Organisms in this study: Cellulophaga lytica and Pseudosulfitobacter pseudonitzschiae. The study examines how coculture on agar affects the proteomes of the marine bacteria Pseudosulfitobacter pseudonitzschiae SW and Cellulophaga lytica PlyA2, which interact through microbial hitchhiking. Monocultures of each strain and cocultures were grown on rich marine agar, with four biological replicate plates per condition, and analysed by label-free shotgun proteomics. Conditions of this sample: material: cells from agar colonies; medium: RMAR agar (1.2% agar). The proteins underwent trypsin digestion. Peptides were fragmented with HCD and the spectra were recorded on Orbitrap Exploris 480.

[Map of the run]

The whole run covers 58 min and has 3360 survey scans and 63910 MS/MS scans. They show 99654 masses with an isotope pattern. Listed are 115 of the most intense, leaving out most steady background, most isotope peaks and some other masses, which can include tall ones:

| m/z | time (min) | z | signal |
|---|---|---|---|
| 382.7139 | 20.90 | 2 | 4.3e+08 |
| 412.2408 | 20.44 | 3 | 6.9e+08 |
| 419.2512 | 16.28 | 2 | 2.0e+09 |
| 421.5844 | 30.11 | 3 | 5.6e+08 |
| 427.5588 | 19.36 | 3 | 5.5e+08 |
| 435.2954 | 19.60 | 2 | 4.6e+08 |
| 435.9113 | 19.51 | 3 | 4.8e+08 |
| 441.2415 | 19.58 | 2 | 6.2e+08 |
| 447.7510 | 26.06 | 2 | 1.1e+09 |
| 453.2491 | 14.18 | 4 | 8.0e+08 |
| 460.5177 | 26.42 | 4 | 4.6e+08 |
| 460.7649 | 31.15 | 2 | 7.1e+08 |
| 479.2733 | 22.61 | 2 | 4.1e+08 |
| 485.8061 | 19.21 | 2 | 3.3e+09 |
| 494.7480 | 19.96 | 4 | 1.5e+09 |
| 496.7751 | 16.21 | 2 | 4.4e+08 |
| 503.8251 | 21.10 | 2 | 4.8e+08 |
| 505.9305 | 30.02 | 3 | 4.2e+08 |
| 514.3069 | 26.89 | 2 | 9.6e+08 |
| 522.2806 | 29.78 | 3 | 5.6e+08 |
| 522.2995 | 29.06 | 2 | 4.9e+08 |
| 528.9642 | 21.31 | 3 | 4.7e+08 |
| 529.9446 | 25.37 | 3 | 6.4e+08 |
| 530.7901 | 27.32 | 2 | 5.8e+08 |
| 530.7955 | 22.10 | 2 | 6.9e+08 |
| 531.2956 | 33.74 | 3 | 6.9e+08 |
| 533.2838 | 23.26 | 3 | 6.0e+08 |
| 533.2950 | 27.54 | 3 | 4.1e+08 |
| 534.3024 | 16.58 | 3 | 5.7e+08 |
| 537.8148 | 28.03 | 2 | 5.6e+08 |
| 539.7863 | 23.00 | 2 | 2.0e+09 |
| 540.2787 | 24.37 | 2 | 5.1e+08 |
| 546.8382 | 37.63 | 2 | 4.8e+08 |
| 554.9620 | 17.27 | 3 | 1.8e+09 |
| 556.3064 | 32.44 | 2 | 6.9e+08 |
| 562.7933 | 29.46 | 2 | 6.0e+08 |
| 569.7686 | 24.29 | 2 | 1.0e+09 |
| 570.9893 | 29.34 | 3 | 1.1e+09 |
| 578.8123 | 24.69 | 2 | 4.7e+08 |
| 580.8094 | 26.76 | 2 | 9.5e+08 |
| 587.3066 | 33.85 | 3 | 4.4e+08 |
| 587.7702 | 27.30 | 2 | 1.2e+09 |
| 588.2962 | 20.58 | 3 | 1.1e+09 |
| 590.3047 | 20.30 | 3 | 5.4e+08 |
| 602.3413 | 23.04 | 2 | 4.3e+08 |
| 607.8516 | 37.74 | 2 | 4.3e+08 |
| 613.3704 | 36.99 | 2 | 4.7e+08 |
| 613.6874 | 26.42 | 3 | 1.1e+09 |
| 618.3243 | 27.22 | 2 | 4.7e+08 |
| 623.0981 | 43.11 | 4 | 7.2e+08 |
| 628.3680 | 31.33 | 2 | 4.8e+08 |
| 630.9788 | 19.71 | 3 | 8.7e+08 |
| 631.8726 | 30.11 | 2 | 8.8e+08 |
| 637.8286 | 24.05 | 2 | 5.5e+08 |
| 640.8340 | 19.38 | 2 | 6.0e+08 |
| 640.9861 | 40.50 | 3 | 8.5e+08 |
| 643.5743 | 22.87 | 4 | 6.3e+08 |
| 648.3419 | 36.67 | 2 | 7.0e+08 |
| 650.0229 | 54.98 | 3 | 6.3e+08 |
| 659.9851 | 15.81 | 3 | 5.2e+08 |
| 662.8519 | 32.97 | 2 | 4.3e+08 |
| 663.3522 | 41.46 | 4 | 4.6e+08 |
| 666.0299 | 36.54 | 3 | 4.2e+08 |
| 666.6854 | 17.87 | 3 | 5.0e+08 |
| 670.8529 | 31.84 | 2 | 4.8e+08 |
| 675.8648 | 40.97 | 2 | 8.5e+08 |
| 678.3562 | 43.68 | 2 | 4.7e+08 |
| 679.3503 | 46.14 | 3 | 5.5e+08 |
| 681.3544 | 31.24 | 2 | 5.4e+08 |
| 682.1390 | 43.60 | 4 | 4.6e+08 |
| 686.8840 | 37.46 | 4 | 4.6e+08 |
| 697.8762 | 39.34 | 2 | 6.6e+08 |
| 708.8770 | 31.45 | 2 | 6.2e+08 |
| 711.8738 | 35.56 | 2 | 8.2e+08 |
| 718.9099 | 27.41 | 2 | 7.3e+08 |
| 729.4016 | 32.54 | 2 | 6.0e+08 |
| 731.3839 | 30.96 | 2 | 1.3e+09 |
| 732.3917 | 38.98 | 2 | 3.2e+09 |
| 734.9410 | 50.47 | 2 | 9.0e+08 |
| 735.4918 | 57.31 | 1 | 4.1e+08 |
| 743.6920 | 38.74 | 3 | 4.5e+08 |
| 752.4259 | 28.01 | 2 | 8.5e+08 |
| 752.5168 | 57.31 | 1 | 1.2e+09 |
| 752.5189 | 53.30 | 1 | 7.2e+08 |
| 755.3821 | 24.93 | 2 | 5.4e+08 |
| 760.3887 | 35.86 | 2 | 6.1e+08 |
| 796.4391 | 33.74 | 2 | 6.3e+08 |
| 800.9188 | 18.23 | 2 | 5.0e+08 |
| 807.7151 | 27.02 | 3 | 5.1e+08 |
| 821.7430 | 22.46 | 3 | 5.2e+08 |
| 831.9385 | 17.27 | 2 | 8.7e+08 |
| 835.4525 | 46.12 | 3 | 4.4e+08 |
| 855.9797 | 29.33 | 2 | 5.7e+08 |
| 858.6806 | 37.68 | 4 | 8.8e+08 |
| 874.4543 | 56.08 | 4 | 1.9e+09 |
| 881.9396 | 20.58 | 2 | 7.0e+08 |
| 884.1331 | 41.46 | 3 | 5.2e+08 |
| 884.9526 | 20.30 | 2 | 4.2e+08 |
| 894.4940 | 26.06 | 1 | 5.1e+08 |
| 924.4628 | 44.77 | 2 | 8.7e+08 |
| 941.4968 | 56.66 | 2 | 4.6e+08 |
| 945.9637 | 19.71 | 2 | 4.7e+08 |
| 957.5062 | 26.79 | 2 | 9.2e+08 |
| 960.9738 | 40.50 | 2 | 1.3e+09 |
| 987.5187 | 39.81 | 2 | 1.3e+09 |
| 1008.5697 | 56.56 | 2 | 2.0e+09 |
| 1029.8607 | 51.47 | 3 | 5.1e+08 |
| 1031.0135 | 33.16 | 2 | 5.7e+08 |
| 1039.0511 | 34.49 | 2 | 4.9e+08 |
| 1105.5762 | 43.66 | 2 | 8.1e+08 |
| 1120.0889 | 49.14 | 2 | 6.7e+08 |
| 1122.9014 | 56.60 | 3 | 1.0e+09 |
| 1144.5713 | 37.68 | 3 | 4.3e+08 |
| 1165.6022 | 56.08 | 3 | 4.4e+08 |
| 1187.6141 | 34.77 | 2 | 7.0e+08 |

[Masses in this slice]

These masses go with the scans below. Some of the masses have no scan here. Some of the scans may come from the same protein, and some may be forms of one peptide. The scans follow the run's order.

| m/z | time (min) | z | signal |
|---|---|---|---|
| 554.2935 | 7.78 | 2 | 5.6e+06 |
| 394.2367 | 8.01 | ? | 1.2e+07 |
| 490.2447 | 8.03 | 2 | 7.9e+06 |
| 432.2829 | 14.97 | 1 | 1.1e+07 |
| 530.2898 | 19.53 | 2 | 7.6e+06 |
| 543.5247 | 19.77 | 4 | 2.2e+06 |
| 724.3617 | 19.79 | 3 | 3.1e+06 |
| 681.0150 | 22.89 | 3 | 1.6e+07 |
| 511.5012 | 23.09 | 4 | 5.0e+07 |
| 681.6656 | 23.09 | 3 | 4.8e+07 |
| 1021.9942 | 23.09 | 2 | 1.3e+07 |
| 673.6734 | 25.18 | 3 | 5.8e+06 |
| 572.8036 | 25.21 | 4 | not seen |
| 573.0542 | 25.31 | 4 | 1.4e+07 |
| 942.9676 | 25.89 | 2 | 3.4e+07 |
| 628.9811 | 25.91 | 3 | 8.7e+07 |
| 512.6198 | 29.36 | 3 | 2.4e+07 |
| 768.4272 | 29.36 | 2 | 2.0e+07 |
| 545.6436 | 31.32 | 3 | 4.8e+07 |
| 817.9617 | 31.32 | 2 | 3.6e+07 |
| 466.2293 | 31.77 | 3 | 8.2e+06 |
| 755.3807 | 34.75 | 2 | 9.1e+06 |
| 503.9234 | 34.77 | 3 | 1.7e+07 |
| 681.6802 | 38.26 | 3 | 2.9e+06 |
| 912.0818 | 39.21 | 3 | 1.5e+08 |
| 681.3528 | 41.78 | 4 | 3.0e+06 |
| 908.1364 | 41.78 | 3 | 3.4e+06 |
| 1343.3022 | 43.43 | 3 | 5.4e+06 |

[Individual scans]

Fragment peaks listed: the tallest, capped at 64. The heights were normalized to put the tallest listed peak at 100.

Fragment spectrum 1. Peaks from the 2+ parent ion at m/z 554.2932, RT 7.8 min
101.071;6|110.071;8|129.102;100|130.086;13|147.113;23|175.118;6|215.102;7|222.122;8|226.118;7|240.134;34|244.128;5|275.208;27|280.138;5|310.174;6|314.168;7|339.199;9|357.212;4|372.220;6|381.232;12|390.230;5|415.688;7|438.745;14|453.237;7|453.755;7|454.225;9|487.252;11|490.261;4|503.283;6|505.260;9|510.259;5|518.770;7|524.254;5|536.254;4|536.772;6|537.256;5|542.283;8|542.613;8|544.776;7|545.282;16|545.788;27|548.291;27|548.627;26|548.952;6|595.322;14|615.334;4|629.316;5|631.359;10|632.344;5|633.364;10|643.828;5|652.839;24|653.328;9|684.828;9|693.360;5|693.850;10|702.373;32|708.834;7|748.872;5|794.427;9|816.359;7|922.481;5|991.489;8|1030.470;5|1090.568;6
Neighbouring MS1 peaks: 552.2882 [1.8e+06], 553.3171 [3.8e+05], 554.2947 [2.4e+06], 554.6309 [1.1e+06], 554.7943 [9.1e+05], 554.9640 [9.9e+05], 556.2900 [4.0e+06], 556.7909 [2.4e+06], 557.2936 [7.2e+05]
Peak annotations: y1 = 147.113, y2 = 275.208, y6 = 794.427, y7 = 922.481, y8^2+ = 518.770, y1-H2O = 129.102, y1-NH3 = 130.086, y7-NH3^2+ = 453.237, y8-NH3^2+ = 510.259, b7-NH3 = 816.359, parent-H2O^2+ = 545.282, parent-NH3^2+ = 545.788, imm(Q) = 101.071
Rank 1: ANQEDKFKK - 99%

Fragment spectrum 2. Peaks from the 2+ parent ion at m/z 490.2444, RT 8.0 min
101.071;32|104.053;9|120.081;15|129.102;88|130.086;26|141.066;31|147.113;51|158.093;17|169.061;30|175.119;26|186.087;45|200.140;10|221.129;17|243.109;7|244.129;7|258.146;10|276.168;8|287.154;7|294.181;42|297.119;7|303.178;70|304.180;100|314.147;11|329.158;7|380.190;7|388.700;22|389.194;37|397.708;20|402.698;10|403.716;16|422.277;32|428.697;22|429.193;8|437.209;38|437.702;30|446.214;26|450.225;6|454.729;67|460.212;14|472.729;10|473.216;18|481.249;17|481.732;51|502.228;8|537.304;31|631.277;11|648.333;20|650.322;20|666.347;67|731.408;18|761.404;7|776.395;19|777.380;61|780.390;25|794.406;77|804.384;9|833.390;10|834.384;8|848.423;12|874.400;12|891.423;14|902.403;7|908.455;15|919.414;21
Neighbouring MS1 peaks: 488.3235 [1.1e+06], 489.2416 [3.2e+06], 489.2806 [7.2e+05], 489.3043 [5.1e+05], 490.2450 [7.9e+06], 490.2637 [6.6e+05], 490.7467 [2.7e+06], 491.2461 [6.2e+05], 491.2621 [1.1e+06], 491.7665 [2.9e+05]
Peak annotations: y1 = 147.113, y2 = 294.181, y3 = 422.277, y4 = 537.304, y5 = 666.347, y6 = 794.406, y6^2+ = 397.708, y7 = 908.455, y7^2+ = 454.729, b2 = 186.087, b3 = 314.147, y1-H2O = 129.102, y1-NH3 = 130.086, y5-H2O = 648.333, y6-H2O = 776.395, y6-NH3 = 777.380, y6-H2O^2+ = 388.700, y6-NH3^2+ = 389.194, y7-NH3 = 891.423, y7-NH3^2+ = 446.214, b2-NH3 = 169.061, b3-NH3 = 297.119, a2 = 158.093, parent-NH3^2+ = 481.732, int(NQ) = 243.109, int(DK) = 244.129, imm(Q) = 101.071, imm(F) = 120.081
Rank 1: ANQEDKFK - 90%

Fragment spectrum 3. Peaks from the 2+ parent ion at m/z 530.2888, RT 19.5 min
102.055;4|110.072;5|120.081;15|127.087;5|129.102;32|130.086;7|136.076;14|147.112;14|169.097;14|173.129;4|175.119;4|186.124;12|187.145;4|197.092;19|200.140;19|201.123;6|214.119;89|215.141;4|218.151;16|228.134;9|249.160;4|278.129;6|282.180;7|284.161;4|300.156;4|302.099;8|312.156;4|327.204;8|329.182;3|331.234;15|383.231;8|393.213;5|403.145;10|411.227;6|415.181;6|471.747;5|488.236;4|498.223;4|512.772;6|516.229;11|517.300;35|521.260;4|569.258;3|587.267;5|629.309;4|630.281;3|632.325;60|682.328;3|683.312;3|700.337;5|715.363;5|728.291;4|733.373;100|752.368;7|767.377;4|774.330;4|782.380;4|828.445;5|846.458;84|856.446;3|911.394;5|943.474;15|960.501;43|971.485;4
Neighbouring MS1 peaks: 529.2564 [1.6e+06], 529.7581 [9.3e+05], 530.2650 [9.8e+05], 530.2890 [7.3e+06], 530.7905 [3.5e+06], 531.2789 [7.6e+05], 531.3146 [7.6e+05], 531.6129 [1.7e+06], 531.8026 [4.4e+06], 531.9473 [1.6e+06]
Peak annotations: y1 = 147.112, y2 = 218.151, y3 = 331.234, y5 = 517.300, y6 = 632.325, y7 = 733.373, y8 = 846.458, y9 = 960.501, b2 = 214.119, b3 = 327.204, y1-H2O = 129.102, y1-NH3 = 130.086, y2-H2O = 200.140, y2-NH3 = 201.123, y7-H2O = 715.363, y8-H2O = 828.445, y9-NH3 = 943.474, y9-H2O^2+ = 471.747, b2-NH3 = 197.092, b4-NH3 = 411.227, a2 = 186.124, int(LT-CO) = 187.145, int(LT) = 215.141, int(NL) = 228.134, int(GEI) = 300.156, int(DGE) = 302.099, int(NLT) = 329.182, int(TDGE) = 403.145, int(DGEI) = 415.181, imm(E) = 102.055
Rank 1: VNLTDGEIAK - 99%

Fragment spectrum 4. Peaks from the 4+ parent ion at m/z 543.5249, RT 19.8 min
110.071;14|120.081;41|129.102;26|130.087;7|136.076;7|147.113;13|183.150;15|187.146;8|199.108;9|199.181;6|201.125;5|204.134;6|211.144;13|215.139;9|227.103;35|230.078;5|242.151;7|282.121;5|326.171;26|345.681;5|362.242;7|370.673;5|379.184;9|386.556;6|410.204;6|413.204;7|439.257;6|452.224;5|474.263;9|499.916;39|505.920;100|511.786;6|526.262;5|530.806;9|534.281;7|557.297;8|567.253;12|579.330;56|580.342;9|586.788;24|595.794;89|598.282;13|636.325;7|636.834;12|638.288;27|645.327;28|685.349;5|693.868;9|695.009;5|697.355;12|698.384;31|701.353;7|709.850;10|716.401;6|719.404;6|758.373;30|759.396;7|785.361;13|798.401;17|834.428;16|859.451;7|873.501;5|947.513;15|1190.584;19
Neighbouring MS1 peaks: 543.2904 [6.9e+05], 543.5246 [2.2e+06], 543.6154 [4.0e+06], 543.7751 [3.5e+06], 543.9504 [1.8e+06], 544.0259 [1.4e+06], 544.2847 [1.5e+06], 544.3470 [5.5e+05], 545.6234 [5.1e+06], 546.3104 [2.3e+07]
Peak annotations: y1 = 147.113, y3 = 362.242, y6 = 719.404, y7 = 834.428, y8 = 947.513, y8^2+ = 474.263, y9^2+ = 530.806, y10^2+ = 579.330, y10^3+ = 386.556, y11^2+ = 636.834, y12^2+ = 693.868, b5 = 452.224, b6 = 567.253, b7 = 638.288, b8 = 785.361, y1-H2O = 129.102, y1-NH3 = 130.087, y12-NH3^2+ = 685.349, int(SGH) = 282.121, int(DPL) = 326.171, imm(H) = 110.071, imm(F) = 120.081
Rank 1: ASGHVDAFNDPLIDNKDSKK - 99%
Another precursor seems to contribute: IPEVPGTHTVSYNSK, charge 3, m/z 543.62; its peaks: b2 = 211.144, b4 = 439.257, y5 = 598.282, y6 = 697.355, y7 = 798.401, y11 = 1190.584

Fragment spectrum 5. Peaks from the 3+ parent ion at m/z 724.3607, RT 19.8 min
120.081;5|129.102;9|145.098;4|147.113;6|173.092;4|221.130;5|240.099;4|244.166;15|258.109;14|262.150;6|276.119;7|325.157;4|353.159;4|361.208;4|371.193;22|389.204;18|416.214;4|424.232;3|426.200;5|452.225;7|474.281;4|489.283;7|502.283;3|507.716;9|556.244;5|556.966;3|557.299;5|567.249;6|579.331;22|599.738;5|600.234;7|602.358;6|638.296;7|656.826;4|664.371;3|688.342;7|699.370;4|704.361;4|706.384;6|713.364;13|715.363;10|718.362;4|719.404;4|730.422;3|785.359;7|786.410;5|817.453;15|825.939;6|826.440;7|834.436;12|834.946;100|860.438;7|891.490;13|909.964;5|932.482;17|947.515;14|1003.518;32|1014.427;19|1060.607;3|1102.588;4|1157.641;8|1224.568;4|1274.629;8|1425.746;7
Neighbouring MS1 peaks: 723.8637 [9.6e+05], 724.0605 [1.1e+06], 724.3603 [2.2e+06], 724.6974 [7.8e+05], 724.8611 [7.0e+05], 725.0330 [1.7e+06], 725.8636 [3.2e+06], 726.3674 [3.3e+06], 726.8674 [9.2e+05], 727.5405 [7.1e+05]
The same neutral mass as scan 4, in a different charge state and at about the same time. Recurring here: scan 4's b6, b7, b8, y1, y6, y7, y8 and y10^2+.
Peak annotations: y1 = 147.113, y6 = 719.404, y7 = 834.436, y8 = 947.515, y9 = 1060.607, y10 = 1157.641, y10^2+ = 579.331, y15^2+ = 860.438, y16^2+ = 909.964, b4 = 353.159, b5 = 452.225, b6 = 567.249, b7 = 638.296, b8 = 785.359, b10 = 1014.427, b10^2+ = 507.716, b11^2+ = 556.244, b12 = 1224.568, y1-H2O = 129.102, a5 = 424.232, parent-H2O^3+ = 718.362, imm(F) = 120.081
Rank 1: ASGHVDAFNDPLIDNKDSKK - 90%

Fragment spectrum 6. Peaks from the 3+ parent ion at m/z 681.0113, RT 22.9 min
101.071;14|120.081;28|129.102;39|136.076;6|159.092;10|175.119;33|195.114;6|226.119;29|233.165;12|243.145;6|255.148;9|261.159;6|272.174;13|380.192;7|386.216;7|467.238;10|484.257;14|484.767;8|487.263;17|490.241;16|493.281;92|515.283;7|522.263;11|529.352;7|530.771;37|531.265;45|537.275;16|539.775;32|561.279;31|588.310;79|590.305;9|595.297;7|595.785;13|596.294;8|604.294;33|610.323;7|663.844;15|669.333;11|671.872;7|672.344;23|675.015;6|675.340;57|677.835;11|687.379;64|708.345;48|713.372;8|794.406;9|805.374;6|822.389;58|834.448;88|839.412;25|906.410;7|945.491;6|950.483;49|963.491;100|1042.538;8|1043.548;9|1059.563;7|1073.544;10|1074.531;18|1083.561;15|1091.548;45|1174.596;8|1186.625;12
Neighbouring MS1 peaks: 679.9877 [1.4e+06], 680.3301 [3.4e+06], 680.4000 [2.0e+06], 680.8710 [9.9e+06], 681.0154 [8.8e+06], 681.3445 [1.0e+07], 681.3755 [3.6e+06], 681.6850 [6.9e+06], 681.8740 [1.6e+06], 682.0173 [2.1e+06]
Peak annotations: y1 = 175.119, y2 = 272.174, y3 = 386.216, y4 = 487.263, y5 = 588.310, y6 = 687.379, y7 = 834.448, y8 = 963.491, y9 = 1091.548, y10^2+ = 610.323, b4 = 490.241, b5 = 561.279, b6 = 708.345, b7 = 822.389, b8 = 950.483, b9^2+ = 539.775, b10^2+ = 604.294, b11^2+ = 677.835, y2-NH3 = 255.148, y9-H2O = 1073.544, y9-NH3 = 1074.531, y9-H2O^2+ = 537.275, b8-NH3^2+ = 467.238, b9-H2O^2+ = 530.771, b9-NH3^2+ = 531.265, b10-H2O^2+ = 595.297, b10-NH3^2+ = 595.785, parent-H2O^3+ = 675.015, parent-NH3^3+ = 675.340, int(NK) = 243.145, imm(Q) = 101.071, imm(F) = 120.081
Rank 1: RFGEAFNKQEFVTTNPR - 90%

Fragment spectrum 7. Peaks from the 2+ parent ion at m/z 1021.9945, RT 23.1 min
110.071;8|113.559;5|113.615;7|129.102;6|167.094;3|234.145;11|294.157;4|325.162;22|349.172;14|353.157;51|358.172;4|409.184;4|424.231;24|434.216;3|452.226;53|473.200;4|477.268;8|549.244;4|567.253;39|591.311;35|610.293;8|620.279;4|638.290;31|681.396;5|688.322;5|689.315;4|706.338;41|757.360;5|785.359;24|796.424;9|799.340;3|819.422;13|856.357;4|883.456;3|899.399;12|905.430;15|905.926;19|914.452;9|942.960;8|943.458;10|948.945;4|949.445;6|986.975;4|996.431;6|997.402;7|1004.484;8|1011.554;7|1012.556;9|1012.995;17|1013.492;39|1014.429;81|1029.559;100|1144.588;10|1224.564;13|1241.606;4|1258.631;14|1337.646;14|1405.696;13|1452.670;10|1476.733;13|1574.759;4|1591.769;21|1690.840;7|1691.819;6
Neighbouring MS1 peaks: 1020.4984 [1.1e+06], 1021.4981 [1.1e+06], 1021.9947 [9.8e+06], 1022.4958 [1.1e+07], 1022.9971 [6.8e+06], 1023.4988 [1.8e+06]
Relative to scan 5, the neutral mass is about 128.09 Da lighter. The peaks in common include scan 5's b4, b5, b6, b7, b8, b10 and b12. Shifted by that mass: scan 5's y6 to 591.311 (y5 here), y7 to 706.338 (y6 here), y8 to 819.422 (y7 here), y10 to 1029.559 (y9 here).
Peak annotations: y2 = 234.145, y3 = 349.172, y4 = 477.268, y5 = 591.311, y6 = 706.338, y7 = 819.422, y9 = 1029.559, y10 = 1144.588, y11 = 1258.631, y12 = 1405.696, y13 = 1476.733, y14 = 1591.769, y15 = 1690.840, y16^2+ = 914.452, y17^2+ = 942.960, b4 = 353.157, b5 = 452.226, b6 = 567.253, b7 = 638.290, b8 = 785.359, b9 = 899.399, b10 = 1014.429, b12 = 1224.564, b13 = 1337.646, b14 = 1452.670, b17^2+ = 905.430, b18^2+ = 948.945, y1-H2O = 129.102, y6-H2O = 688.322, y6-NH3 = 689.315, y9-H2O = 1011.554, y11-NH3 = 1241.606, b5-H2O = 434.216, b6-H2O = 549.244, b7-H2O = 620.279, b10-NH3 = 997.402, a4 = 325.162, a5 = 424.231, a7 = 610.293, a8 = 757.360, parent-H2O^2+ = 1012.995, int(GHV) = 294.157, int(DNK) = 358.172, int(GHVD) = 409.184, int(DNKD) = 473.200, int(PLIDNK) = 681.396, imm(H) = 110.071, b17^2+ isotope = 905.926, y17^2+ isotope = 943.458, b18^2+ isotope = 949.445, y9-H2O isotope = 1012.556, parent-H2O^2+ isotope = 1013.492
Rank 1: ASGHVDAFNDPLIDNKDSK - 99%

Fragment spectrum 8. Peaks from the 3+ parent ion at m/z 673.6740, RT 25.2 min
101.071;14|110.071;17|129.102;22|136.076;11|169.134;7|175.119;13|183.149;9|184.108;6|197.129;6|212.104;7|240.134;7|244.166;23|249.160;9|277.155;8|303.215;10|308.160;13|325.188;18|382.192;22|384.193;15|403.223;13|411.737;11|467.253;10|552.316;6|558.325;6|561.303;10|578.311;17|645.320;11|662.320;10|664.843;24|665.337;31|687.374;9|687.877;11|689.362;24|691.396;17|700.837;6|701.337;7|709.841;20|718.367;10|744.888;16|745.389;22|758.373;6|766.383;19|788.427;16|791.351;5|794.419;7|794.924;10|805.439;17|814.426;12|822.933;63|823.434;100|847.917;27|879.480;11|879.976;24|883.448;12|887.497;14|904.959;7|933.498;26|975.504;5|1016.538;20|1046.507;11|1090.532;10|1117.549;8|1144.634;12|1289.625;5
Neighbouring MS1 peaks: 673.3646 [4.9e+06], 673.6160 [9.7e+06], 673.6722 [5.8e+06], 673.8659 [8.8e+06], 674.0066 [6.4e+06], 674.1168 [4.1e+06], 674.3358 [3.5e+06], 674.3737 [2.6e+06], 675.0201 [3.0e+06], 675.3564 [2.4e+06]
Peak annotations: y2 = 244.166, y5 = 558.325, y6 = 689.362, y8 = 883.448, y9 = 1046.507, y10 = 1117.549, y12 = 1289.625, y12^2+ = 645.320, y13^2+ = 709.841, y14^2+ = 766.383, y15^2+ = 847.917, b2 = 212.104, b3 = 325.188, y1-H2O = 129.102, y13-H2O^2+ = 700.837, b3-NH3 = 308.160, a2 = 184.108, imm(H) = 110.071, imm(Y) = 136.076, y13-H2O^2+ isotope = 701.337
Rank 1: NPIYLETAAYGHMGKEPK - 99%
Another precursor seems to contribute: LMHPVINQIGVDTQKEVVQEEKR, charge 4, m/z 673.37; its peaks: y1 = 175.119, y2 = 303.215, b3 = 382.192, y4 = 561.303, b5 = 578.311, b6 = 691.396, y6 = 788.427, b7 = 805.439, y7 = 887.497, b8 = 933.498, y8 = 1016.538, y9 = 1144.634

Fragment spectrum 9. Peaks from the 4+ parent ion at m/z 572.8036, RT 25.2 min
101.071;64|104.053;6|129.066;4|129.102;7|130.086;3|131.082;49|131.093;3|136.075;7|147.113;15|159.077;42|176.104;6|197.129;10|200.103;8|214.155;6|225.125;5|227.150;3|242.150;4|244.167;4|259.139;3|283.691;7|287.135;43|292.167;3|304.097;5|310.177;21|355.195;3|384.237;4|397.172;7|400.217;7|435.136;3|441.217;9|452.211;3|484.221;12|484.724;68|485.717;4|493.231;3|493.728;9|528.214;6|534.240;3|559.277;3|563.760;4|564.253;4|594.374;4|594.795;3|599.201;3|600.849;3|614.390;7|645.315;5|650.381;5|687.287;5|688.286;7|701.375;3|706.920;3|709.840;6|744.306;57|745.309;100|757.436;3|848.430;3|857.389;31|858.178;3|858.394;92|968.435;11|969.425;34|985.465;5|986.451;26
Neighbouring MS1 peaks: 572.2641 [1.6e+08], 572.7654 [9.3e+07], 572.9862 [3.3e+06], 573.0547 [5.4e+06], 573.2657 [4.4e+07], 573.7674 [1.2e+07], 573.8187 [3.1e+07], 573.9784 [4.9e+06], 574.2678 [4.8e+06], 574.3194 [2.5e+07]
Against scan 8, this peptide measures about 269.19 Da heavier. The peaks in common include scan 8's y2, y12^2+ and y13^2+. Moved by the same mass: scan 8's b3 to 594.374 (b5 here).
Peak annotations: y1 = 147.113, y2 = 244.167, y10^2+ = 559.277, y11^2+ = 594.795, y12^2+ = 645.315, y13^2+ = 709.840, b3 = 384.237, b5 = 594.374, b6 = 757.436, y1-H2O = 129.102, y1-NH3 = 130.086, y3-H2O = 355.195, y4-H2O^2+ = 242.150, imm(M) = 104.053, imm(Y) = 136.075
Rank 1: LRNPIYLETAAYGHMGKEPK - 90%
Another precursor seems to contribute: SAQLGDMMYK, charge 2, m/z 572.26; its peaks: b2 = 159.077, b3 = 287.135, y2 = 310.177, b4 = 400.217, y3 = 441.217, y5 = 687.287, y6 = 744.306, y7 = 857.389

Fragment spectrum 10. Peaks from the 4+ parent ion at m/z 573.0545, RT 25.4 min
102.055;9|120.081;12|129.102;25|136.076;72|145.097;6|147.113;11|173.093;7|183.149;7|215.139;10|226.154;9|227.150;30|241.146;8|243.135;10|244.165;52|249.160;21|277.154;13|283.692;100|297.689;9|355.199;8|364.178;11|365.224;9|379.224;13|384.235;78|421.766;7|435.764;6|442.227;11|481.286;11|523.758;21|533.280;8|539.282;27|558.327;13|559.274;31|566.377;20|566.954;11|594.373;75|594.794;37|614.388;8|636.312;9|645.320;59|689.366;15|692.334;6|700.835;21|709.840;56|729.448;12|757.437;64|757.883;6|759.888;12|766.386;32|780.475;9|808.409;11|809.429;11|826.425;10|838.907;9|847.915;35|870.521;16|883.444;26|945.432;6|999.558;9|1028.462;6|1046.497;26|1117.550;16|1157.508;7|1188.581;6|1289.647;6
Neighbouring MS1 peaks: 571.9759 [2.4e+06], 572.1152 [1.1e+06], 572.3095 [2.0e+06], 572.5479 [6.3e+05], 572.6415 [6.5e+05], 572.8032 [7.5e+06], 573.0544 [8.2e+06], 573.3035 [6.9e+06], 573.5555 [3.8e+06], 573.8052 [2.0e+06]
Peak annotations: y1 = 147.113, y2 = 244.165, y5 = 558.327, y6 = 689.366, y7 = 826.425, y8 = 883.444, y8^2+ = 442.227, y9 = 1046.497, y9^2+ = 523.758, y10 = 1117.550, y10^2+ = 559.274, y11 = 1188.581, y11^2+ = 594.794, y12 = 1289.647, y12^2+ = 645.320, y13^2+ = 709.840, y14^2+ = 766.386, y15^2+ = 847.915, b3 = 384.235, b4 = 481.286, b4^2+ = 241.146, b5 = 594.373, b5^2+ = 297.689, b6 = 757.437, b6^2+ = 379.224, b7 = 870.521, b7^2+ = 435.764, b8 = 999.558, y1-H2O = 129.102, y2-H2O = 226.154, y3-H2O = 355.199, y7-H2O = 808.409, y12-H2O^2+ = 636.312, y13-H2O^2+ = 700.835, y15-H2O^2+ = 838.907, a5 = 566.377, int(TA-CO) = 145.097, int(TA) = 173.093, int(LE-CO) = 215.139, int(LE) = 243.135, int(IY-CO) = 249.160, int(IY) = 277.154, imm(E) = 102.055, imm(Y) = 136.076
Rank 1: LRNPIYLETAAYGHMGKEPK at M+1 - 99%

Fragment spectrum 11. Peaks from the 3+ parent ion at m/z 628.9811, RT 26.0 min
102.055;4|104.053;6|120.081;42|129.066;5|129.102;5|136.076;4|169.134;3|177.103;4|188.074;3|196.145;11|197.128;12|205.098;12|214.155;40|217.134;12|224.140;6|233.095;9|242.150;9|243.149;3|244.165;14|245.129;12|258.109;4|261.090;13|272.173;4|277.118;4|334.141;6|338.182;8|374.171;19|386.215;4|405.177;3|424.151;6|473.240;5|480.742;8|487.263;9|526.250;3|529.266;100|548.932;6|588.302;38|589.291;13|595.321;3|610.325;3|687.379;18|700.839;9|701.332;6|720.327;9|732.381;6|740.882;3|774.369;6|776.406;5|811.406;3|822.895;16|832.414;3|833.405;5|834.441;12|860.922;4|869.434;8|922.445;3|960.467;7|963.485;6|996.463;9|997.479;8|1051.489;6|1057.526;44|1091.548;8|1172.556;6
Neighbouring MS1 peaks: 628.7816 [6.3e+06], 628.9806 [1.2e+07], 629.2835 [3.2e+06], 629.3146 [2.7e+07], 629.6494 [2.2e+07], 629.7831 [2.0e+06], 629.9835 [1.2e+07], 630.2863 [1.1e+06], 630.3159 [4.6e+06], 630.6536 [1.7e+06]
Compared with scan 6, this peptide measures about 156.09 Da lighter. The peaks in common include scan 6's y2, y3, y4, y6, y7, y8, y9 and y10^2+. Shifted by that mass, divided by the ion's charge: scan 6's b4 to 334.141 (b3 here), b10^2+ to 526.250 (b9^2+ here).
Peak annotations: y2 = 272.173, y3 = 386.215, y4 = 487.263, y6 = 687.379, y7 = 834.441, y8 = 963.485, y9 = 1091.548, y10^2+ = 610.325, y12^2+ = 740.882, y13^2+ = 776.406, y15^2+ = 869.434, b2 = 205.098, b3 = 334.141, b4 = 405.177, b8 = 922.445, b9 = 1051.489, b9^2+ = 526.250, y8-H2O^2+ = 473.240, y14-NH3^2+ = 832.414, y15-NH3^2+ = 860.922, a2 = 177.103, int(GEA) = 258.109, imm(E) = 102.055, imm(F) = 120.081
Rank 1: FGEAFNKQEFVTTNPR - 99%
Another precursor seems to contribute: QIPFEVDPPMHKEYR, charge 3, m/z 629.32; its peaks: b2 = 242.150, y2 = 338.182, y4 = 595.321, y5 = 732.381, y7 = 960.467, y8 = 1057.526, y9 = 1172.556

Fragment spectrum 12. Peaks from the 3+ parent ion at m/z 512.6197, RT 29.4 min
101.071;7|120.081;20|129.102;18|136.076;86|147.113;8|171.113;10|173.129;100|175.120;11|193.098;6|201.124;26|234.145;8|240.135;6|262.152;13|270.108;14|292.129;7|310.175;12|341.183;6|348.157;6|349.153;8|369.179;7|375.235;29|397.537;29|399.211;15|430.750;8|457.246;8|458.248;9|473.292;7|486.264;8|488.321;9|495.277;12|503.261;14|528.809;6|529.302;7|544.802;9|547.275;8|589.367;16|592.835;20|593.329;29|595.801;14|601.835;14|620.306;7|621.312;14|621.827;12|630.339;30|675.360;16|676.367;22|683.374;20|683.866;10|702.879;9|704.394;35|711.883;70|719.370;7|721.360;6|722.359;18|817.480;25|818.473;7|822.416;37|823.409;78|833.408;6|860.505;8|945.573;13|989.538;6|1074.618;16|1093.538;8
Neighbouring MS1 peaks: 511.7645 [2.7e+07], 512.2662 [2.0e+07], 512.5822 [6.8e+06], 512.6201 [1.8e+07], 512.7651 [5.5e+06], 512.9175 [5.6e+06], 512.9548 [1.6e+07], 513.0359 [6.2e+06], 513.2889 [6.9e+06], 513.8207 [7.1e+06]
Peak annotations: y1 = 175.120, y2 = 262.152, y3 = 375.235, y4 = 488.321, y5 = 589.367, y6 = 704.394, y7 = 817.480, y8 = 945.573, y8^2+ = 473.292, y9 = 1074.618, y10^2+ = 601.835, y11^2+ = 683.374, y12^2+ = 711.883, b2 = 171.113, b6 = 719.370, y9-H2O^2+ = 528.809, y9-NH3^2+ = 529.302, y10-H2O^2+ = 592.835, y10-NH3^2+ = 593.329, y12-H2O^2+ = 702.879, int(GYQ) = 349.153, imm(Q) = 101.071, imm(Y) = 136.076
Rank 1: LGYQEKIDTILSR - 99%

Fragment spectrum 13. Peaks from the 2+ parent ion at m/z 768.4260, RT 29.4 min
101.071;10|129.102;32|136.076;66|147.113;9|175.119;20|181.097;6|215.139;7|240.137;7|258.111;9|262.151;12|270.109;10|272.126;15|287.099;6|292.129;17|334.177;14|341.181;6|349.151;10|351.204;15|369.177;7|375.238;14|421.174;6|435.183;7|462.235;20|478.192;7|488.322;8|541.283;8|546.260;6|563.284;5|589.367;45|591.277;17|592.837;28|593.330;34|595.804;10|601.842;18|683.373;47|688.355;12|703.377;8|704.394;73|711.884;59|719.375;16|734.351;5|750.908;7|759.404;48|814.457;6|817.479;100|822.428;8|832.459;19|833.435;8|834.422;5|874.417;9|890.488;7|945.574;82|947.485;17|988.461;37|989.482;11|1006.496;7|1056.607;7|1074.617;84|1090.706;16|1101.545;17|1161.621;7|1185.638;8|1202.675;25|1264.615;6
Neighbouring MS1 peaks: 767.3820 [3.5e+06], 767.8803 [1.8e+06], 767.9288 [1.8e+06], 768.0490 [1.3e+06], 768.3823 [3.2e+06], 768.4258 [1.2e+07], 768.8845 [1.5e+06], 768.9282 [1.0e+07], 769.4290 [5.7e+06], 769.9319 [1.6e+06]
The same neutral mass as scan 12, at another charge and at about the same time. Recurring here: scan 12's y5, y6, y7, y8, y9, y10^2+, y11^2+ and y12^2+.
Peak annotations: y1 = 175.119, y2 = 262.151, y3 = 375.238, y4 = 488.322, y5 = 589.367, y6 = 704.394, y7 = 817.479, y8 = 945.574, y9 = 1074.617, y10 = 1202.675, y10^2+ = 601.842, y11^2+ = 683.373, y12^2+ = 711.884, b3 = 334.177, b4 = 462.235, b5 = 591.277, b6 = 719.375, b7 = 832.459, b8 = 947.485, b10 = 1161.621, y9-H2O = 1056.607, y10-NH3 = 1185.638, y10-H2O^2+ = 592.837, y10-NH3^2+ = 593.330, y12-NH3^2+ = 703.377, a5 = 563.284, int(TI) = 215.139, int(QE) = 258.111, int(YQ) = 292.129, int(GYQ) = 349.151, int(YQE) = 421.174, int(GYQE) = 478.192, imm(Q) = 101.071, imm(Y) = 136.076
Rank 1: LGYQEKIDTILSR - 99%

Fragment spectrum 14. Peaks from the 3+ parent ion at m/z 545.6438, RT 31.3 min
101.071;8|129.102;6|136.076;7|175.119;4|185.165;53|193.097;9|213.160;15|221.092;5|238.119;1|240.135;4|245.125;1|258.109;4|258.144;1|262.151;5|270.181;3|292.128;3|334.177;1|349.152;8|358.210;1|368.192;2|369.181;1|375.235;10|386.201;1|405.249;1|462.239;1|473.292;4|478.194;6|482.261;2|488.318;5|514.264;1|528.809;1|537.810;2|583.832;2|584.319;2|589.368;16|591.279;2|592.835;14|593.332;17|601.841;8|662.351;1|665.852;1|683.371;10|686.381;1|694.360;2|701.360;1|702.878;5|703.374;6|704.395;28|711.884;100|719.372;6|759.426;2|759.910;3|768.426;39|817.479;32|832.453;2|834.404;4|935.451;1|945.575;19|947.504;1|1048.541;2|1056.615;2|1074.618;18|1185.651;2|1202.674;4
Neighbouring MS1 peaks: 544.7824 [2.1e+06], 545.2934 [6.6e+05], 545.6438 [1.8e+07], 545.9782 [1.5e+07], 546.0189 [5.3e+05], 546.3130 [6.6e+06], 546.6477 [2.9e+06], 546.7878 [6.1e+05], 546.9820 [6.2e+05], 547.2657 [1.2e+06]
Relative to scan 13, this peptide measures about 99.07 Da heavier. Recurring here: that scan's y6, y7, y8, y9, y10, y10^2+, y11^2+ and y12^2+.
Peak annotations: y1 = 175.119, y2 = 262.151, y3 = 375.235, y4 = 488.318, y5 = 589.368, y6 = 704.395, y7 = 817.479, y8 = 945.575, y8^2+ = 473.292, y9 = 1074.618, y9^2+ = 537.810, y10 = 1202.674, y10^2+ = 601.841, y11^2+ = 683.371, y12^2+ = 711.884, y13^2+ = 768.426, b2 = 213.160, b3 = 270.181, y2-NH3 = 245.125, y3-NH3 = 358.210, y6-H2O = 686.381, y9-H2O = 1056.615, y9-H2O^2+ = 528.809, y10-NH3 = 1185.651, y10-H2O^2+ = 592.835, y10-NH3^2+ = 593.332, y12-H2O^2+ = 702.878, y12-NH3^2+ = 703.374, y13-H2O^2+ = 759.426, y13-NH3^2+ = 759.910, a2 = 185.165, int(GY-CO) = 193.097, int(GY) = 221.092, int(EK-H2O) = 240.135, int(QE) = 258.109, int(EK) = 258.144, int(YQ) = 292.128, int(LGY) = 334.177, int(GYQ) = 349.152, int(QEK-H2O) = 368.192, int(QEK) = 386.201, int(LGYQ) = 462.239, int(GYQE) = 478.194, imm(Q) = 101.071, imm(Y) = 136.076
Rank 1: VLGYQEKIDTILSR - 99%

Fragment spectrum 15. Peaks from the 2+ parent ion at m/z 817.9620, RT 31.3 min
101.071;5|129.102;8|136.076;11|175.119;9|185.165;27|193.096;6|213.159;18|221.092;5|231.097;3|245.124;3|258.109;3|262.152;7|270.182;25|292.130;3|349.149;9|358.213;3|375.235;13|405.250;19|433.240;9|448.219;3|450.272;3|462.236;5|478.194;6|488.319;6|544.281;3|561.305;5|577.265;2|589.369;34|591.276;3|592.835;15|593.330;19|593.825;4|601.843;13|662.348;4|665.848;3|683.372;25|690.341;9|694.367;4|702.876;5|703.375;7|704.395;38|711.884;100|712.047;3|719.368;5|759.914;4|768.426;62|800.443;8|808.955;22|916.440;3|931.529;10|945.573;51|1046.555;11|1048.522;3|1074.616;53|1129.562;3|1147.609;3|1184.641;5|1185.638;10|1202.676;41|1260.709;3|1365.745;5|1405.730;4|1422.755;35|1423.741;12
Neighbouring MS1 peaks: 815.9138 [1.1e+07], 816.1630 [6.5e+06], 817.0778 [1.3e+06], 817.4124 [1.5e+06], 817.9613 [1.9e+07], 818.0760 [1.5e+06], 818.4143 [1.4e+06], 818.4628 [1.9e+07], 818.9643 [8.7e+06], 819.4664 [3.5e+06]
The same neutral mass as scan 14, at another charge and at about the same time. The peaks in common include scan 14's y6, y8, y9, y10, y10^2+, y11^2+, y12^2+ and y13^2+.
Peak annotations: y1 = 175.119, y2 = 262.152, y3 = 375.235, y4 = 488.319, y5 = 589.369, y6 = 704.395, y8 = 945.573, y9 = 1074.616, y10 = 1202.676, y10^2+ = 601.843, y11 = 1365.745, y11^2+ = 683.372, y12 = 1422.755, y12^2+ = 711.884, y13^2+ = 768.426, b2 = 213.159, b3 = 270.182, b4 = 433.240, b5 = 561.305, b6 = 690.341, b8 = 931.529, b9 = 1046.555, b10 = 1147.609, y2-NH3 = 245.124, y3-NH3 = 358.213, y10-NH3 = 1185.638, y10-H2O^2+ = 592.835, y10-NH3^2+ = 593.330, y12-NH3 = 1405.730, y12-H2O^2+ = 702.876, y12-NH3^2+ = 703.375, y13-NH3^2+ = 759.914, b5-NH3 = 544.281, b7-H2O = 800.443, a2 = 185.165, a4 = 405.250, a6 = 662.348, parent-H2O^2+ = 808.955, int(GY-CO) = 193.096, int(GY) = 221.092, int(QE) = 258.109, int(YQ) = 292.130, int(GYQ) = 349.149, int(LGYQ) = 462.236, int(GYQE) = 478.194, imm(Q) = 101.071, imm(Y) = 136.076
Rank 1: VLGYQEKIDTILSR - 99%

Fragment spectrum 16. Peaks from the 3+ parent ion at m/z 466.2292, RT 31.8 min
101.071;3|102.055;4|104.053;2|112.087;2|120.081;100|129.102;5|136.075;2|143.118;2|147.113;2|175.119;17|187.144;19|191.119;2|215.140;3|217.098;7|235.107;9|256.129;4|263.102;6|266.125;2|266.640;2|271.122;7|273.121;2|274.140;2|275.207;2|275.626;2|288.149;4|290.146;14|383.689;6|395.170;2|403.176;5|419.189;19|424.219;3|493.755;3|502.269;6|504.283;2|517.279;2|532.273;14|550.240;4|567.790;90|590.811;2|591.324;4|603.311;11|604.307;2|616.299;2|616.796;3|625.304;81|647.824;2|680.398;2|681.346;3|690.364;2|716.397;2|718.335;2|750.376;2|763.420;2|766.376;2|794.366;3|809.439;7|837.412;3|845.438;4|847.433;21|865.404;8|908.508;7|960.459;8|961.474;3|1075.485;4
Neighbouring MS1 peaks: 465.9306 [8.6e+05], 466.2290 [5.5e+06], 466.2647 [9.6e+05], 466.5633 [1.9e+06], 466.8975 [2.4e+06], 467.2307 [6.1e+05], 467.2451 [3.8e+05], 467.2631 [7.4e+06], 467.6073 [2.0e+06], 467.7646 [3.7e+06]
Peak annotations: y1 = 175.119, y2 = 290.146, y3 = 419.189, y4 = 532.273, y4^2+ = 266.640, y5 = 603.311, y6 = 750.376, y7 = 847.433, y7^2+ = 424.219, y8^2+ = 502.269, y9^2+ = 567.790, y10^2+ = 625.304, b2 = 263.102, b4 = 550.240, b4^2+ = 275.626, b6 = 794.366, b7 = 865.404, y2-NH3 = 273.121, y8-NH3^2+ = 493.755, y10-H2O^2+ = 616.299, y10-NH3^2+ = 616.796, a2 = 235.107, a6 = 766.376, a7 = 837.412, int(MR) = 288.149, int(DMR) = 403.176, imm(E) = 102.055, imm(M) = 104.053, imm(R-NH3) = 112.087, imm(F) = 120.081
Rank 1: FDMRPFAIEDR - 99%

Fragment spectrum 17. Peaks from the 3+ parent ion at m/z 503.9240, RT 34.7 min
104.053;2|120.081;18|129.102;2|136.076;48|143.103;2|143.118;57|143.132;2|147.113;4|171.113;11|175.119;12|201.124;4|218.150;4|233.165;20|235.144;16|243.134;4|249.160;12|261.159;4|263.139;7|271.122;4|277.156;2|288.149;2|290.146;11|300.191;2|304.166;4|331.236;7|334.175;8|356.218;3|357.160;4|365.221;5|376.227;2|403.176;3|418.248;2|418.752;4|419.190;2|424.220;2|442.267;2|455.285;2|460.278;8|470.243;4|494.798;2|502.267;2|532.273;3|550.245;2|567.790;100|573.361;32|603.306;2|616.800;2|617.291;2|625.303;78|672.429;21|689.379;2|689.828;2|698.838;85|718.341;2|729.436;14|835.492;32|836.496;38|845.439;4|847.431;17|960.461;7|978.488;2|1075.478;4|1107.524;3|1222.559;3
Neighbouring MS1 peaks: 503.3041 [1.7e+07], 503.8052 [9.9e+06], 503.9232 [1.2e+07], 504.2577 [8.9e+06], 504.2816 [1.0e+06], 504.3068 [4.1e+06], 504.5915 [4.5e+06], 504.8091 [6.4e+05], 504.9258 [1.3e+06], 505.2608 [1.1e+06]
Against scan 16, the neutral mass is about 113.08 Da heavier. The peaks in common include that scan's y3, y4, y5, y7, y7^2+, y8^2+, y9^2+ and y10^2+. Shifted by that mass: that scan's b7 to 978.488 (b8 here).
Peak annotations: y1 = 175.119, y2 = 290.146, y3 = 419.190, y4 = 532.273, y5 = 603.306, y7 = 847.431, y7^2+ = 424.220, y8^2+ = 502.267, y9^2+ = 567.790, y10^2+ = 625.303, y11^2+ = 698.838, b2 = 261.159, b8 = 978.488, y11-H2O^2+ = 689.828, a2 = 233.165, int(IE) = 243.134, int(MR) = 288.149, int(DMR) = 403.176, int(FDMR) = 550.245, imm(M) = 104.053, imm(F) = 120.081
Rank 1: IFDMRPFAIEDR - 99%

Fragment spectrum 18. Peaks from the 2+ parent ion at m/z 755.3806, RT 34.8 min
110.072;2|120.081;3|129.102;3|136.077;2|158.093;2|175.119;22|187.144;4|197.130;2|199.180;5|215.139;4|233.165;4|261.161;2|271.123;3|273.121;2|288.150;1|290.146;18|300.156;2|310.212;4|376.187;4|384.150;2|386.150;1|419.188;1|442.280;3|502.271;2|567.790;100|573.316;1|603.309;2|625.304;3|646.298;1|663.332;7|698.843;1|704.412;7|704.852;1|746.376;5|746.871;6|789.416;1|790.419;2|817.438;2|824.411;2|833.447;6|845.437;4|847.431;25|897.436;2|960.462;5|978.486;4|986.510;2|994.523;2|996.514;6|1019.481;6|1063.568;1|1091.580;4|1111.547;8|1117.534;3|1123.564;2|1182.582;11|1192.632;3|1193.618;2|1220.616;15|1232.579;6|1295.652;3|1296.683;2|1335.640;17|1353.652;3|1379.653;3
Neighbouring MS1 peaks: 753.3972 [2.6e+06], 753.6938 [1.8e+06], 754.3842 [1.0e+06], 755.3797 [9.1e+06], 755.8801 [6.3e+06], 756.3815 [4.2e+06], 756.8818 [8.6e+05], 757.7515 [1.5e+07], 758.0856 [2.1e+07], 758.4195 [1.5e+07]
Same neutral mass as scan 17, in a different charge state and at about the same time. Recurring here: that scan's y2, y3, y5, y7, y8^2+, y9^2+, y10^2+ and y11^2+.
Peak annotations: y1 = 175.119, y2 = 290.146, y3 = 419.188, y5 = 603.309, y7 = 847.431, y8^2+ = 502.271, y9^2+ = 567.790, y10^2+ = 625.304, y11^2+ = 698.843, b2 = 261.161, b3 = 376.187, b5 = 663.332, b8 = 978.486, b9 = 1091.580, b10 = 1220.616, b11 = 1335.640, y1-NH3 = 158.093, y2-NH3 = 273.121, y8-NH3 = 986.510, y10-NH3 = 1232.579, y11-NH3 = 1379.653, b5-NH3 = 646.298, a2 = 233.165, parent-H2O^2+ = 746.376, parent-NH3^2+ = 746.871, int(MR) = 288.150, imm(F) = 120.081
Rank 1: IFDMRPFAIEDR - 99%

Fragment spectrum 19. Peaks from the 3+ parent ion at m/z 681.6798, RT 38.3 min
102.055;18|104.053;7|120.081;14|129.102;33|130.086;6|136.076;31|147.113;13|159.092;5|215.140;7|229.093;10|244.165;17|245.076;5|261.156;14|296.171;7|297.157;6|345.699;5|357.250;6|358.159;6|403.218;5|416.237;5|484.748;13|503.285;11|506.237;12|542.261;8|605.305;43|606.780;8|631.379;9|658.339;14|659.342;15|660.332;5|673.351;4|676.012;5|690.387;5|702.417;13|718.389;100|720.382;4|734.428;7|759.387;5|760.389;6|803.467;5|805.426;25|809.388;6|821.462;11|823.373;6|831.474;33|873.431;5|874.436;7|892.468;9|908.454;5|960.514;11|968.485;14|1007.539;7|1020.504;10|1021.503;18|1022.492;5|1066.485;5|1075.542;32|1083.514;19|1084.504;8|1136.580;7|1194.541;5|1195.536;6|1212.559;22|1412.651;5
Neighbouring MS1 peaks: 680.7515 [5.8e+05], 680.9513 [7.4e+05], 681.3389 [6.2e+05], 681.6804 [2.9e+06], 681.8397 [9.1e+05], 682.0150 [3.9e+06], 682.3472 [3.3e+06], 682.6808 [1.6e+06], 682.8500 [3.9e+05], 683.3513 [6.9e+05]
Peak annotations: y1 = 147.113, y2 = 261.156, y4 = 503.285, y5 = 631.379, y6 = 702.417, y7 = 805.426, y7^2+ = 403.218, y8 = 968.485, y8^2+ = 484.748, y9 = 1083.514, y9^2+ = 542.261, y10 = 1212.559, y10^2+ = 606.780, b4 = 506.237, b5 = 605.305, b6 = 718.389, b7 = 831.474, b7^2+ = 416.237, b8 = 960.514, b9 = 1075.542, b12 = 1412.651, y1-H2O = 129.102, y1-NH3 = 130.086, y9-NH3 = 1066.485, y10-H2O = 1194.541, y10-NH3 = 1195.536, y13-H2O^2+ = 760.389, parent-NH3^3+ = 676.012, int(ED) = 245.076, int(IED) = 358.159, imm(E) = 102.055, imm(Y) = 136.076
Rank 1: YRADVLIEDYCAKLENK - 90%

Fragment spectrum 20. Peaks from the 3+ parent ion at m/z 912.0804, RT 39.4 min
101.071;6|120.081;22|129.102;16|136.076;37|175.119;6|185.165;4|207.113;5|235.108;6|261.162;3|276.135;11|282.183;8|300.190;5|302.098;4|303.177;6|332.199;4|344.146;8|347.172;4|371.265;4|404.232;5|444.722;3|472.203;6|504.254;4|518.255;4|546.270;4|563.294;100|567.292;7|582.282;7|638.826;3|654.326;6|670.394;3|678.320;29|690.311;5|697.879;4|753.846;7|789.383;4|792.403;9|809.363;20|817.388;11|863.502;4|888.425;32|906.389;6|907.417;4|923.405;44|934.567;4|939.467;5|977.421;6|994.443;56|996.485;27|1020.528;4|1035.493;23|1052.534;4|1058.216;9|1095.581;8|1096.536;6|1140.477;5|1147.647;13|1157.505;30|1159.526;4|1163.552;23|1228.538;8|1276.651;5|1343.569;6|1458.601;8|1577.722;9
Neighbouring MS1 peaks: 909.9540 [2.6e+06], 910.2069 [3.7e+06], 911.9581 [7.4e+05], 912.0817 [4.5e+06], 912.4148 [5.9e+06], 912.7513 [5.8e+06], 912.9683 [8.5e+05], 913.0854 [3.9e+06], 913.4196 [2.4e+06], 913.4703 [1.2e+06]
Peak annotations: no assignments
Rank 1: no reliable match

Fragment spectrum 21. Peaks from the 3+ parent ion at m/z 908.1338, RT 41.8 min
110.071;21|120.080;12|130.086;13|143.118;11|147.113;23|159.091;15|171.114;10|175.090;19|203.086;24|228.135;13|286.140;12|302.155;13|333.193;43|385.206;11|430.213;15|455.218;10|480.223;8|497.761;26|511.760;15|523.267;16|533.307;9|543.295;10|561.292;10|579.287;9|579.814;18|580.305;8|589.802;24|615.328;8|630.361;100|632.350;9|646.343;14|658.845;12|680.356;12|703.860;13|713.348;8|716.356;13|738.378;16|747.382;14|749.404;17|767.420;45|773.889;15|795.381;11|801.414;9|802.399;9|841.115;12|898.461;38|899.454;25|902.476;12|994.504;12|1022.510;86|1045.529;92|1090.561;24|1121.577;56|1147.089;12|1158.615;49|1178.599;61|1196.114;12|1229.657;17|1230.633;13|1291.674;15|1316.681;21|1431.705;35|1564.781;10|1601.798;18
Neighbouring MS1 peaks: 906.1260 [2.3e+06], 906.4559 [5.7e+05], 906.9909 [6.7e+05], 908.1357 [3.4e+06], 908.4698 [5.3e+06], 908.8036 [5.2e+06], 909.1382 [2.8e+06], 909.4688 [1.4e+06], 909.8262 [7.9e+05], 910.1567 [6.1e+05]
Peak annotations: y1 = 147.113, y2 = 333.193, y4 = 533.307, y5 = 630.361, y6 = 767.420, y7 = 898.461, y8 = 1045.529, y8^2+ = 523.267, y9 = 1158.615, y9^2+ = 579.814, y10 = 1229.657, y10^2+ = 615.328, y11 = 1316.681, y11^2+ = 658.845, y12 = 1431.705, y12^2+ = 716.356, y14 = 1601.798, y14^2+ = 801.414, y19^2+ = 1090.561, y20^2+ = 1147.089, b2 = 203.086, b3 = 302.155, b4 = 430.213, b5 = 543.295, b6 = 680.356, b7 = 795.381, b8^2+ = 455.218, b9 = 1022.510, b9^2+ = 511.760, b10 = 1121.577, b10^2+ = 561.292, b11 = 1178.599, b11^2+ = 589.802, b12 = 1291.674, b12^2+ = 646.343, b13^2+ = 703.860, b14^2+ = 747.382, b15 = 1564.781, y1-NH3 = 130.086, y6-H2O = 749.404, b14-H2O^2+ = 738.378, b15-H2O^2+ = 773.889, a2 = 175.090, int(GI-CO) = 143.118, int(GI) = 171.114, int(VQ) = 228.135, int(GID) = 286.140, int(VGID) = 385.206, int(LHDN) = 480.223, imm(H) = 110.071, imm(F) = 120.080, imm(W) = 159.091
Rank 1: AMVQLHDNIVGIDSAIFMHPTVWK - 99%

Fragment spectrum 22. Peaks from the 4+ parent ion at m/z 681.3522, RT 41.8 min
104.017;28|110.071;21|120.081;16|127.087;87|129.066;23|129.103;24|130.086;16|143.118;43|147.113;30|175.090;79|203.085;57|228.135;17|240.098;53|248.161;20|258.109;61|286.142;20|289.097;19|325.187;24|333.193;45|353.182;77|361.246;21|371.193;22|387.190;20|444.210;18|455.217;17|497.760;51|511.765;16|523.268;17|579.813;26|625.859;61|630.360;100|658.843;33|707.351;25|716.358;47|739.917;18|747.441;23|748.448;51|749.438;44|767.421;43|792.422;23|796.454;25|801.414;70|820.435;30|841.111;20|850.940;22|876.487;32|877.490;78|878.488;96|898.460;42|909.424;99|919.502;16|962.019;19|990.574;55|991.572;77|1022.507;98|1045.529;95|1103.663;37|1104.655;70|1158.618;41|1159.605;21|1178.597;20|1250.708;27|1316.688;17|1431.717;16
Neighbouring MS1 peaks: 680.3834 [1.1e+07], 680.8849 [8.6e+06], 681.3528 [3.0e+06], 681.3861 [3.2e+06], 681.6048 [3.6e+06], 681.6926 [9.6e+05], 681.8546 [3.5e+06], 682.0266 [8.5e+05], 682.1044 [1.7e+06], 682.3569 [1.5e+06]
Same neutral mass as scan 21, in a different charge state and at about the same time. Shared peaks include that scan's y8^2+, y9, y9^2+, y11, y11^2+, y12, y12^2+ and y14^2+.
Peak annotations: y1 = 147.113, y2 = 333.193, y5 = 630.360, y6 = 767.421, y7 = 898.460, y8 = 1045.529, y8^2+ = 523.268, y9 = 1158.618, y9^2+ = 579.813, y11 = 1316.688, y11^2+ = 658.843, y12 = 1431.717, y12^2+ = 716.358, y14^2+ = 801.414, y15^2+ = 850.940, b2 = 203.085, b8 = 909.424, b8^2+ = 455.217, b9 = 1022.507, b9^2+ = 511.765, b11 = 1178.597, y1-H2O = 129.103, y1-NH3 = 130.086, y12-H2O^2+ = 707.351, a2 = 175.090, int(VQ) = 228.135, int(GID) = 286.142, int(IDSA) = 387.190, imm(H) = 110.071, imm(F) = 120.081
Rank 1: AMVQLHDNIVGIDSAIFMHPTVWK - 99%

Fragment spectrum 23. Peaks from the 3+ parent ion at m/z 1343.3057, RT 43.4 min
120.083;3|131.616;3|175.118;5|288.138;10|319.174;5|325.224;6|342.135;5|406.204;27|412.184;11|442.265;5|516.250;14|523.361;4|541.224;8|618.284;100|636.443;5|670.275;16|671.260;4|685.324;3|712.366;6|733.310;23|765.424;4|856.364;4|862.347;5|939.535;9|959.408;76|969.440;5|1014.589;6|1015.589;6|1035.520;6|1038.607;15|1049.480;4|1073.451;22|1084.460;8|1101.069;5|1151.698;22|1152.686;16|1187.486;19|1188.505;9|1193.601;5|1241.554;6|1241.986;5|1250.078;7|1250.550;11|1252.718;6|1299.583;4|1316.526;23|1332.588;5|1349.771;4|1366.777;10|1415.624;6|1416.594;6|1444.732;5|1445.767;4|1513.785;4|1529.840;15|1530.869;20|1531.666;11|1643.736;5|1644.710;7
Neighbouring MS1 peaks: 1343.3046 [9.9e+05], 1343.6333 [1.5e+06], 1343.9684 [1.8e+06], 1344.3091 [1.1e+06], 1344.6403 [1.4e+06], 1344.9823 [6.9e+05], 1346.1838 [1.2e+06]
Peak annotations: no assignments
Rank 1: unidentified

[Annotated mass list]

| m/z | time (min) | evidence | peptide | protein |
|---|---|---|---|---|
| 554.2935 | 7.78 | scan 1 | ANQEDKFKK | glyQS |
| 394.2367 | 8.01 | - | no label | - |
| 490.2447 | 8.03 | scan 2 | ANQEDKFK | glyQS |
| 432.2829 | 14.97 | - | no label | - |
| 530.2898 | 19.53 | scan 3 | VNLTDGEIAK | metK |
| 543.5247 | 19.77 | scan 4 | ASGHVDAFNDPLIDNKDSKK | glyQS |
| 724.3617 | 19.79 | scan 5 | ASGHVDAFNDPLIDNKDSKK | glyQS |
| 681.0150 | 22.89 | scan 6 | RFGEAFNKQEFVTTNPR | glyQS |
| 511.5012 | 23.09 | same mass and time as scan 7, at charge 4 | ASGHVDAFNDPLIDNKDSK | glyQS |
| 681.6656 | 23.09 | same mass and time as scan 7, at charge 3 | ASGHVDAFNDPLIDNKDSK | glyQS |
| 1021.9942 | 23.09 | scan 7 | ASGHVDAFNDPLIDNKDSK | glyQS |
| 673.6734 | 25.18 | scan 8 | NPIYLETAAYGHMGKEPK | metK |
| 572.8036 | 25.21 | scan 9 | LRNPIYLETAAYGHMGKEPK | metK |
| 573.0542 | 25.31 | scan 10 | LRNPIYLETAAYGHMGKEPK at M+1 | metK |
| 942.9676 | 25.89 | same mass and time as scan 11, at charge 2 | FGEAFNKQEFVTTNPR | glyQS |
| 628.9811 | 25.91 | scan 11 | FGEAFNKQEFVTTNPR | glyQS |
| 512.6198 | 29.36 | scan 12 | LGYQEKIDTILSR | glyQS |
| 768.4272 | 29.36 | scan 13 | LGYQEKIDTILSR | glyQS |
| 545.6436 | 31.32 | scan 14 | VLGYQEKIDTILSR | glyQS |
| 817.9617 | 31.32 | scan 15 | VLGYQEKIDTILSR | glyQS |
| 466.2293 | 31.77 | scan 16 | FDMRPFAIEDR | metK |
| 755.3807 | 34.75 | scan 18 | IFDMRPFAIEDR | metK |
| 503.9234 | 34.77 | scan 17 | IFDMRPFAIEDR | metK |
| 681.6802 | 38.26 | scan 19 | YRADVLIEDYCAKLENK | glyQS |
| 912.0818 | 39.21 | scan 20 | no label | - |
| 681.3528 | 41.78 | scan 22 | AMVQLHDNIVGIDSAIFMHPTVWK | glyQS |
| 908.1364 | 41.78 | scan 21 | AMVQLHDNIVGIDSAIFMHPTVWK | glyQS |
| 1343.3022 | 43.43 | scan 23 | no label | - |

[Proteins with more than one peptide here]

- Scans 1, 2, 4, 5, 6, 7, 11, 12, 13, 14, 15, 19, 21 and 22: 10 peptides of Glycine--tRNA ligase (glyQS, F0RFH7). These scans cover residues 2-10, 55-98, 100-116 and 127-157 of its 513 residues.
- Scans 3, 8, 9, 10, 16, 17 and 18: 5 peptides of S-adenosylmethionine synthase (metK, F0RD84). These scans cover residues 333-342, 347-358 and 361-380 of its 418 residues.